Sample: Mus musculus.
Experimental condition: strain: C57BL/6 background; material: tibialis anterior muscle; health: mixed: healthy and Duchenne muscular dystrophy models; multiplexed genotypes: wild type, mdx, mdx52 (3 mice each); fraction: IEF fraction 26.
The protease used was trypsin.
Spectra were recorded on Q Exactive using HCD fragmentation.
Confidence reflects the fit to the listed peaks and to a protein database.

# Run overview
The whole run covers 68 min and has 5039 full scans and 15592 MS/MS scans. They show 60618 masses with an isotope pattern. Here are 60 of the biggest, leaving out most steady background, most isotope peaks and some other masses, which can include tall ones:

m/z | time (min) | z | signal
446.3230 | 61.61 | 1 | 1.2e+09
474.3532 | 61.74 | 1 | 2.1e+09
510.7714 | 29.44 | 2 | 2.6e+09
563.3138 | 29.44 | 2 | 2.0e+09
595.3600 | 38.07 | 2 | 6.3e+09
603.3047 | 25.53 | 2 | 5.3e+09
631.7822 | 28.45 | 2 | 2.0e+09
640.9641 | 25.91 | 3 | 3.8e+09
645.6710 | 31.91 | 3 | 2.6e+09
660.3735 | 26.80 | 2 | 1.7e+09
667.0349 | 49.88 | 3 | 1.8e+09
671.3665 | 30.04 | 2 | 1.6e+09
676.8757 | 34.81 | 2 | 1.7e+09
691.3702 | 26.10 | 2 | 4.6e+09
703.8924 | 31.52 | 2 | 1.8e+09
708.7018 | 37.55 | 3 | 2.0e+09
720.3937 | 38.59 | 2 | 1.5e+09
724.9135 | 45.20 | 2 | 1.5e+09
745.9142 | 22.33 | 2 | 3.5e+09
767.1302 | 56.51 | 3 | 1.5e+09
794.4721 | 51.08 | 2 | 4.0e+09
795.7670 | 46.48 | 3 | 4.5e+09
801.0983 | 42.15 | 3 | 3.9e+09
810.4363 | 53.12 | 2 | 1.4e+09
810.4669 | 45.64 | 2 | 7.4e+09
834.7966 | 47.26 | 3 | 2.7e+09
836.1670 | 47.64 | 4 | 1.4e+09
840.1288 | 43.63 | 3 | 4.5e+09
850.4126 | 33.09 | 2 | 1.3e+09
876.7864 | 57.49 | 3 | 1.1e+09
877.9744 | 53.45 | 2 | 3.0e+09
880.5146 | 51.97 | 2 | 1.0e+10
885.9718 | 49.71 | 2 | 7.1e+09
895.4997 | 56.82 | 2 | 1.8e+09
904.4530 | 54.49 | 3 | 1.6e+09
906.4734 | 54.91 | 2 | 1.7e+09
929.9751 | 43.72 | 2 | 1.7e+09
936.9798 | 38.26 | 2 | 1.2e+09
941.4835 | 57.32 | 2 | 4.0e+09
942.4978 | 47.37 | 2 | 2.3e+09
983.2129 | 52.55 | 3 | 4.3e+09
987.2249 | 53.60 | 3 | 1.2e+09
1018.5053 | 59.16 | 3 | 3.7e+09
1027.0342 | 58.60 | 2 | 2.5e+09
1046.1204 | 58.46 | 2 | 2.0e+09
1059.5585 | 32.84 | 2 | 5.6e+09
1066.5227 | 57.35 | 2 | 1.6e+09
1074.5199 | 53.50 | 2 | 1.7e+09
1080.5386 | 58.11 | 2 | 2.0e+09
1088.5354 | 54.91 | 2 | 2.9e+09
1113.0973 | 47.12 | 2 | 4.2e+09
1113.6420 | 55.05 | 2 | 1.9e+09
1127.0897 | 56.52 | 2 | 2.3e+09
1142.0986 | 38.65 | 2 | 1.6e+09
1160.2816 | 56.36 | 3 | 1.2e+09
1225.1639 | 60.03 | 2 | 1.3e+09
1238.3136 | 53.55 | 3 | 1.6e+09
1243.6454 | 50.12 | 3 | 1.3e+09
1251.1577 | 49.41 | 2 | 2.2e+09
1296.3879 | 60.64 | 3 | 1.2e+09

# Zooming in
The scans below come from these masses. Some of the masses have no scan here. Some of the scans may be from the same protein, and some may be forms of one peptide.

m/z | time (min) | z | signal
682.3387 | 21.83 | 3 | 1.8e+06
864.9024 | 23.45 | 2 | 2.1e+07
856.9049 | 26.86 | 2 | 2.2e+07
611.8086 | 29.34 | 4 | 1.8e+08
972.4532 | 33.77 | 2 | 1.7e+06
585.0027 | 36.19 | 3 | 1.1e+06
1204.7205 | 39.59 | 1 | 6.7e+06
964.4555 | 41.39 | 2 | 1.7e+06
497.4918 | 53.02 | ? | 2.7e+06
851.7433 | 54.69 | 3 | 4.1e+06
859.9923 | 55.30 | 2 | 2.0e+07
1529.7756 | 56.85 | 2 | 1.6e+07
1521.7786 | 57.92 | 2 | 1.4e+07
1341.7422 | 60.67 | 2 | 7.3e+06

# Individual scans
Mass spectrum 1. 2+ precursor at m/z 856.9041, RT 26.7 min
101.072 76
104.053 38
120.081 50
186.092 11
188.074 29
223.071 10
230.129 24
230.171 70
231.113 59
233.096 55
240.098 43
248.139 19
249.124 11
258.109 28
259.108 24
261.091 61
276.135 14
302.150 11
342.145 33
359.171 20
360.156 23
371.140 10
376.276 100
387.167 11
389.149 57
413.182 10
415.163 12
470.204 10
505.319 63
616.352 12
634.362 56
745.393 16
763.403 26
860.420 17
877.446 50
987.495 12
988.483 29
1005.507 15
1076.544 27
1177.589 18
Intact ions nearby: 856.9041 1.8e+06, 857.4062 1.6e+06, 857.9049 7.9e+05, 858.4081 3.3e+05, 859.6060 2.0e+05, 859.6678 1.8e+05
Proposed sequence: MEQFTAQNEEEK(+229.16) [very strong]
Annotation: y1 (376.28), Imm-Q (101.07), whole tag (230.17), y2 (505.32), b2 (261.09), internal FT-H2O (231.11), b3 (389.15), y3 (634.36), a2 (233.10), y5 (877.45), Imm-F (120.08), internal EQ-H2O (240.10), Imm-M (104.05), y6-NH3 (988.48), internal EQ (258.11), y7 (1076.54), y4 (763.40), internal QF-CO (248.14), y8 (1177.59), y5-NH3 (860.42), y4-H2O (745.39), y6 (1005.51), internal QF (276.14), y3-H2O (616.35), y6-H2O (987.50), internal FT (249.12), b3-H2O (371.14)

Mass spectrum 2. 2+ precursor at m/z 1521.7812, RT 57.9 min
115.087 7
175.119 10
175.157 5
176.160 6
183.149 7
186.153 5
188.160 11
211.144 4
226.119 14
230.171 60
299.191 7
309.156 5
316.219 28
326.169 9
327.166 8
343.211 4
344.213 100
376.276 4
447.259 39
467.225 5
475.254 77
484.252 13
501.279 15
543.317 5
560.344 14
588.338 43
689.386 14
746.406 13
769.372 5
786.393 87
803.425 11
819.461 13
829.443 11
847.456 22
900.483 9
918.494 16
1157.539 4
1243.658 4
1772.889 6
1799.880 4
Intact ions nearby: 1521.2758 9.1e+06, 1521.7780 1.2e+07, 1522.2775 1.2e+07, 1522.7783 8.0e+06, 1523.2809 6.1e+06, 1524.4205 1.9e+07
Proposed sequence: (+229.16)-NMITGTAPLDGC(+57.02)ILVVAANDGPMPQTR picked at isotope +1 [strong]
Annotation: b1 (344.21), y7 (786.39), b2 (475.25), whole tag (230.17), b3 (588.34), a2 (447.26), a1 (316.22), b6 (847.46), b7 (918.49), y4 (501.28), b4 (689.39), a3 (560.34), internal PQ (226.12), b5 (746.41), y4-NH3 (484.25), a6 (819.46), b6-H2O (829.44), y1 (175.12), b7-H2O (900.48), internal PLD (326.17), internal PQT (327.17), internal PL-CO (183.15), internal PQT-H2O (309.16), y7-NH3 (769.37), b10 (1243.66), y11 (1157.54), internal PL (211.14)

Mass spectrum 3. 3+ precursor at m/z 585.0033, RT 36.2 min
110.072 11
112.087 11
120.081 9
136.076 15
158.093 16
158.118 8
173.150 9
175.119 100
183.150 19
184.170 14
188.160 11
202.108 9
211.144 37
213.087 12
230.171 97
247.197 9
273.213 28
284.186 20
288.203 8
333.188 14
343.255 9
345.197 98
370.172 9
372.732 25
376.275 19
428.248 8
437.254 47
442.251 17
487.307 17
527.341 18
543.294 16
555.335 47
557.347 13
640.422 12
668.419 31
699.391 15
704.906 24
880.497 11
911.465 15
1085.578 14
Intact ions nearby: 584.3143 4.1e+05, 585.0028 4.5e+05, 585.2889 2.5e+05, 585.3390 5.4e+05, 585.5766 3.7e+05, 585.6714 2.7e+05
Proposed sequence: (+229.16)-DPILW(+31.99)RYFLLR [strong]
Annotation: y1 (175.12), b1 (345.20), whole tag (230.17), b3 (555.34), internal PI (211.14), b4 (668.42), y10(2+) (704.91), internal PI-CO (183.15), a3 (527.34), b2 (442.25), y1-NH3 (158.09), y7(2+) (543.29), Imm-Y (136.08), a4 (640.42), Imm-R-NH3 (112.09), Imm-F (120.08), y2 (288.20)

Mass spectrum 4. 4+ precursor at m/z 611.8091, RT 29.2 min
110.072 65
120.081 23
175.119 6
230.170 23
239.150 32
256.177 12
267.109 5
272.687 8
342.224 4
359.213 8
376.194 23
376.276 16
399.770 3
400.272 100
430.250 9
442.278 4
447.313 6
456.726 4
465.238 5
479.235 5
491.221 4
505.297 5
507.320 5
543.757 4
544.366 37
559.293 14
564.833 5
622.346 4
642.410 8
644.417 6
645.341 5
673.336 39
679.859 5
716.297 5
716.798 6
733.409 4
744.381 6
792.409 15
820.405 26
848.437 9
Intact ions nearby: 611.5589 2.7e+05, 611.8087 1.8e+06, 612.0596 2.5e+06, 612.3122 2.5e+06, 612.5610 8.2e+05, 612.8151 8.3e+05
Proposed sequence: (+229.16)-EAENFHEDDDVDVRPAK(+229.16) [very strong]
Annotation: y5(2+) (400.27), Imm-H (110.07), b4 (673.34), y3 (544.37), b5 (820.41), Imm-F (120.08), whole tag (230.17), y1 (376.28), a5 (792.41), b3 (559.29), internal VR (256.18), b2 (430.25), b1 (359.21), y3(2+) (272.69), y2 (447.31), y11(2+) (744.38), b10(2+) M+1 (716.80), b10(2+) (716.30), b6(2+) (479.24), y7(2+) (507.32), y8(2+) (564.83), y10(2+) (679.86), internal HE (267.11), a4 (645.34), b7(2+) (543.76), y4-NH3(2+) (342.22), y9(2+) (622.35)

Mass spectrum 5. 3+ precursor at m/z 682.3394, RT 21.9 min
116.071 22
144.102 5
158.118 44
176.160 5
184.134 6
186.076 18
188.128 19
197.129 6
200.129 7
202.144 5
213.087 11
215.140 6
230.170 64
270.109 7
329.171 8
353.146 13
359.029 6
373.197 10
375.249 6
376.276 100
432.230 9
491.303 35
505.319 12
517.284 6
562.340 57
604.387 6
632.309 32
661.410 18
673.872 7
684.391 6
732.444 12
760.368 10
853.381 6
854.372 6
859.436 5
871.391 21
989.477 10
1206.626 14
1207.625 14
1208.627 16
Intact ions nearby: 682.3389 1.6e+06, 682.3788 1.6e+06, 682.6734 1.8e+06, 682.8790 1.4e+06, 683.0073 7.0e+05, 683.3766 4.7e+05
Proposed sequence: not identified

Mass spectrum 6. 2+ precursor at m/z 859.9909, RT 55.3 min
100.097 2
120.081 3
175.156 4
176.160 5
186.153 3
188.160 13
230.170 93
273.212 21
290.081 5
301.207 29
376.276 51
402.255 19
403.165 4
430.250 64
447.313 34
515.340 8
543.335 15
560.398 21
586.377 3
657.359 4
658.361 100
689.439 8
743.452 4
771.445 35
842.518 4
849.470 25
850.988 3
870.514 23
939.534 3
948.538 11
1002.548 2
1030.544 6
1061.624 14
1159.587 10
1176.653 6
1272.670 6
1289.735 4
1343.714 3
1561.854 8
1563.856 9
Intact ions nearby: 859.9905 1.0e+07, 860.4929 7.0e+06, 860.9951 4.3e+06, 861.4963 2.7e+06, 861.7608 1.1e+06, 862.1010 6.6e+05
Proposed sequence: (+229.16)-AEIDLVC(+57.02)ELAK(+229.16) [very strong]
Annotation: b4 (658.36), whole tag (230.17), b2 (430.25), y1 (376.28), b5 (771.45), y2 (447.31), b1 (301.21), y5 (849.47), b6 (870.51), y3 (560.40), a1 (273.21), a2 (402.26), b3 (543.34), y7 (1061.62), y6 (948.54), b8 (1159.59), y4 (689.44), a3 (515.34), y8 (1176.65), b9 (1272.67), b7 (1030.54), internal C(+57.02)E (290.08), y9 (1289.74), a6 (842.52), a5 (743.45), internal C(+57.02)EL (403.17), b10 (1343.71), prec-H2O(2+) (850.99), a7 (1002.55)

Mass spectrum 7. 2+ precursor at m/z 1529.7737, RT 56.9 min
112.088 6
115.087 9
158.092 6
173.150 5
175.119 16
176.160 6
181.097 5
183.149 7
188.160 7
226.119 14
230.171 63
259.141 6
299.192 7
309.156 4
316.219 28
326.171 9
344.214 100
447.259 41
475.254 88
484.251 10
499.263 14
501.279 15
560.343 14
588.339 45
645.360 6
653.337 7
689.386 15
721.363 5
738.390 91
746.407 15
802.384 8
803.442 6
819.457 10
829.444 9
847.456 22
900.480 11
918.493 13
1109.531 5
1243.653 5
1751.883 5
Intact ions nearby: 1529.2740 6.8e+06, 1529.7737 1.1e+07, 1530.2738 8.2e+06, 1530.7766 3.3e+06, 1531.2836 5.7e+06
Proposed sequence: (+229.16)-NMITGTAPLDGC(+57.02)ILVVAANDGPM(+15.99)PQTR picked at isotope +1 [moderate]; (+229.16)-NMITGTAPLDGC(+57.02)ILVVAANDGP(+15.99)MPQTR picked at isotope +1 [very weak]
Too few site-determining ions to place the modification firmly.
Annotation, assuming the first: b1 (344.21), y7-CH4SO (738.39), b2 (475.25), whole tag (230.17), b3 (588.34), a2 (447.26), a1 (316.22), b6 (847.46), y1 (175.12), y4 (501.28), b4 (689.39), b5 (746.41), a3 (560.34), internal PQ (226.12), b7 (918.49), b7-H2O (900.48), a6 (819.46), y4-NH3 (484.25), b6-H2O (829.44), internal PLD (326.17), y7 (802.38), y1-NH3 (158.09), y2-NH3 (259.14), Imm-R-NH3 (112.09), b10 (1243.65), y11-CH4SO (1109.53)

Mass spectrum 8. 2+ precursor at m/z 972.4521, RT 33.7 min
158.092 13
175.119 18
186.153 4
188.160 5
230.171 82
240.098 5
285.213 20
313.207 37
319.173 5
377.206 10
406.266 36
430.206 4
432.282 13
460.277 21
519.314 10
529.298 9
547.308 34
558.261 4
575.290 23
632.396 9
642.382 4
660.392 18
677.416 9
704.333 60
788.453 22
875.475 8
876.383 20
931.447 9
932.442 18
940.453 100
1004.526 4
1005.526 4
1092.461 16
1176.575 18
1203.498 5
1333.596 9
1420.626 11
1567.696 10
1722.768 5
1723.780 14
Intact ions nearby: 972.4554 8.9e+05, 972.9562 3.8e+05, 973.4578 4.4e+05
Proposed sequence: (+229.16)-M(+15.99)FSLQSEGDEQQGSR [very strong]
Annotation: prec-CH4SO(2+) (940.45), whole tag (230.17), y6 (704.33), b3-CH4SO (547.31), y5 (575.29), b5-CH4SO (788.45), b2-CH4SO (460.28), y8 (876.38), y1 (175.12), b4-CH4SO (660.39), b9-CH4SO (1176.58), y10 (1092.46), y1-NH3 (158.09), y13 (1420.63), y14 (1567.70), b1 (377.21), y12 (1333.60), y3 (319.17), y11-NH3 (1203.50), b7-CH4SO M+1 (1005.53), b7-CH4SO (1004.53), y5-NH3 (558.26), y4-NH3 (430.21)

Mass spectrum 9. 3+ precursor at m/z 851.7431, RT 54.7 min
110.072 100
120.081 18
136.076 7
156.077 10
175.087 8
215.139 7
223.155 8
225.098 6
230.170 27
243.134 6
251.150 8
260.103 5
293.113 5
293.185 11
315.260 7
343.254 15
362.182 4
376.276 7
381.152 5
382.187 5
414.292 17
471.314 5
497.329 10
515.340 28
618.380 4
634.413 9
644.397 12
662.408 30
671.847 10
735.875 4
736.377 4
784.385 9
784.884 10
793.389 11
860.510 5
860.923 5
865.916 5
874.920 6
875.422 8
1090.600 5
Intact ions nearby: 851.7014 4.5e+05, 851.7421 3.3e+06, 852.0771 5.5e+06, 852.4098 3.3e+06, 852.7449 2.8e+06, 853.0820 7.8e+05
Proposed sequence: (+229.16)-LATFPTTEN(+0.98)HQDYPFHIEY [strong]; (+229.16)-LATFPTTENHQ(+0.98)DYPFHIEY [very weak]
Too few site-determining ions to place the modification firmly.
Annotation, assuming the first: Imm-H (110.07), b4 (662.41), b3 (515.34), whole tag (230.17), Imm-F (120.08), b2 (414.29), b1 (343.25), b4-H2O (644.40), b12(2+) (793.39), b12-H2O(2+) M+1 (784.88), b3-H2O (497.33), b10(2+) (671.85), a4 (634.41), b12-H2O(2+) (784.39), internal HI-CO (223.16), b13(2+) M+1 (875.42), internal HI (251.15), a1 (315.26), internal IE-CO (215.14), Imm-Y (136.08), b13(2+) (874.92), internal IE (243.13), y2-H2O (293.11), b6 (860.51), internal N(+0.98)HQ (381.15), internal PFH (382.19), b13-H2O(2+) (865.92), b8 (1090.60), b11(2+) M+1 (736.38), b11(2+) (735.88)

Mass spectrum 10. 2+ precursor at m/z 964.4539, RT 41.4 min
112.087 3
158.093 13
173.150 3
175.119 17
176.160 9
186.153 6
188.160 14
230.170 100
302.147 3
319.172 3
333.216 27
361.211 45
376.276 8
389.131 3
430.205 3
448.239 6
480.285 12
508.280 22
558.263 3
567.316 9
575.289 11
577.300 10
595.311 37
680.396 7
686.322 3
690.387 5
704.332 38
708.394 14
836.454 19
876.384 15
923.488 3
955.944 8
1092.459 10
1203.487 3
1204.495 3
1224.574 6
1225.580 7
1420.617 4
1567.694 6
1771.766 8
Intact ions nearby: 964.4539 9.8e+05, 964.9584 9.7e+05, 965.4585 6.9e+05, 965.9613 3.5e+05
Compared with scan 8, the neutral mass is about 16.00 Da lighter. Recurring here: that scan's y1, y3, y5, y6, y8, y10, y13 and y14. Shifted by that mass: that scan's b1 to 361.21.
Proposed sequence: (+229.16)-MFSLQSEGDEQQGSR [very strong]
Annotation: whole tag (230.17), b1 (361.21), y6 (704.33), b3 (595.31), a1 (333.22), b2 (508.28), b5 (836.45), y1 (175.12), y8 (876.38), b4 (708.39), y1-NH3 (158.09), a2 (480.29), y5 (575.29), y10 (1092.46), b3-H2O (577.30), a3 (567.32), prec-NH3(2+) (955.94), b9 M+1 (1225.58), a4 (680.40), b9 (1224.57), y14 (1567.69), b4-H2O (690.39), y13 (1420.62), b6 (923.49), Imm-R-NH3 (112.09), y11-NH3 M+1 (1204.50), y11-NH3 (1203.49), y5-NH3 (558.26), y6-H2O (686.32), y4-NH3 (430.21), y3-NH3 (302.15), y3 (319.17), internal SEGD (389.13)

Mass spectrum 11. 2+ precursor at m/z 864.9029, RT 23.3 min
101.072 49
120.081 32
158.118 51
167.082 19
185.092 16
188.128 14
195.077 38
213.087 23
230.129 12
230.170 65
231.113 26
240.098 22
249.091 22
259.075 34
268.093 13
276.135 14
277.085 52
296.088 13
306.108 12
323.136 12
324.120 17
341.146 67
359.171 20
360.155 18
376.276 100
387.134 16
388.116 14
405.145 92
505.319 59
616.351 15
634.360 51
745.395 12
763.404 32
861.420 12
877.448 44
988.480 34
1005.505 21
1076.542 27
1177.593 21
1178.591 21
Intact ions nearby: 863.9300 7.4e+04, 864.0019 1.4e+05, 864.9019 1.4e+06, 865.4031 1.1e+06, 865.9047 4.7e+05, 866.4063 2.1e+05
Relative to scan 1, the neutral mass is about 16.00 Da heavier. Recurring here: scan 1's y1, y2, y3, y4, y5, y6, y7 and y8. Shifted by that mass: that scan's b2 to 277.09, b3 to 405.15.
Proposed sequence: M(+15.99)EQFTAQNEEEK(+229.16) [very strong]
Annotation: y1 (376.28), b3 (405.15), b3-CH4SO (341.15), whole tag (230.17), y2 (505.32), b2 (277.09), y3 (634.36), Imm-Q (101.07), y5 (877.45), b2-H2O (259.08), y6-NH3 (988.48), Imm-F (120.08), y4 (763.40), y7 (1076.54), b2-CH4SO (213.09), a2 (249.09), y8 M+1 (1178.59), y6 (1005.51), y8 (1177.59), b3-H2O (387.13), y3-H2O (616.35), b3-NH3 (388.12), internal QF (276.14), y4-H2O (745.40)

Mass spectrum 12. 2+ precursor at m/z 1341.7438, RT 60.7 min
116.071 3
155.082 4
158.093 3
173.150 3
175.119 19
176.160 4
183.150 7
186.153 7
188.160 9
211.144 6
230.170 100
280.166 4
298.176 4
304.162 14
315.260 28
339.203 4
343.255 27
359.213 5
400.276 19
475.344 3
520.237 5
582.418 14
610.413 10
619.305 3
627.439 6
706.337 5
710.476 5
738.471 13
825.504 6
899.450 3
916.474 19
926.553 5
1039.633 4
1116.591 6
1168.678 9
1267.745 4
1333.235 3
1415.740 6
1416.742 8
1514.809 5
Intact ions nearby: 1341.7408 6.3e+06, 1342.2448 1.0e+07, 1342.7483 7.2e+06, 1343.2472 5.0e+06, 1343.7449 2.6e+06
Proposed sequence: (+229.16)-IGPLQSTLEVGLESLPLSVSEER [very strong]
Annotation: whole tag (230.17), a1 (315.26), b1 (343.26), y1 (175.12), y8 (916.47), b2 (400.28), a4 (582.42), y2 (304.16), b5 (738.47), b4 (610.41), b9 (1168.68), y13 M+1 (1416.74), internal PL-CO (183.15), y13 (1415.74), y10 (1116.59), b6 (825.50), internal PL (211.14), y4 (520.24), y6 (706.34), a5 (710.48), b7 (926.55), y14 (1514.81), b8 (1039.63), internal SLP (298.18), internal PLQ (339.20), internal GP (155.08), internal SLP-H2O (280.17), b10 (1267.75), y1-NH3 (158.09), prec-NH3(2+) (1333.24), y5 (619.31), y8-NH3 (899.45)

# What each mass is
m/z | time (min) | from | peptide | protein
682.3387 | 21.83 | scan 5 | unassigned | -
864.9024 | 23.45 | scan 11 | M(+15.99)EQFTAQNEEEK(+229.16) | Synpo2
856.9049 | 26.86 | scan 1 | MEQFTAQNEEEK(+229.16) | Synpo2
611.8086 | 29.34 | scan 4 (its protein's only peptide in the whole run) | (+229.16)-EAENFHEDDDVDVRPAK(+229.16) | Nexn (rests on one peptide)
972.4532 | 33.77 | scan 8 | (+229.16)-M(+15.99)FSLQSEGDEQQGSR | Fbxo4
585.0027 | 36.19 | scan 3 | (+229.16)-DPILW(+31.99)RYFLLR | Fbxo4
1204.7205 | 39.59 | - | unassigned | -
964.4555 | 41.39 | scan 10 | (+229.16)-MFSLQSEGDEQQGSR | Fbxo4
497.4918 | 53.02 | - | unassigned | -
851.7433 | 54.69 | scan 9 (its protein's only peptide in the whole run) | (+229.16)-LATFPTTEN(+0.98)HQDYPFHIEY (site uncertain) | Akr1e2 (rests on one peptide)
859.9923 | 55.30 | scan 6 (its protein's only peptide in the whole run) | (+229.16)-AEIDLVC(+57.02)ELAK(+229.16) | Mthfd1l (rests on one peptide)
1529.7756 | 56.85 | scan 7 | (+229.16)-NMITGTAPLDGC(+57.02)ILVVAANDGPM(+15.99)PQTR picked at isotope +1 (site uncertain) | Tufm
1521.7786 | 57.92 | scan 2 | (+229.16)-NMITGTAPLDGC(+57.02)ILVVAANDGPMPQTR picked at isotope +1 | Tufm
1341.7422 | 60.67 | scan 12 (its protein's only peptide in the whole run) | (+229.16)-IGPLQSTLEVGLESLPLSVSEER | Ube3c (rests on one peptide)

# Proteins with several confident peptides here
- Scans 3, 8 and 10: 2 peptides of F-box only protein 4 (Fbxo4, Q8CHQ0). These scans cover residues 93-103 and 256-270 of its 385 residues.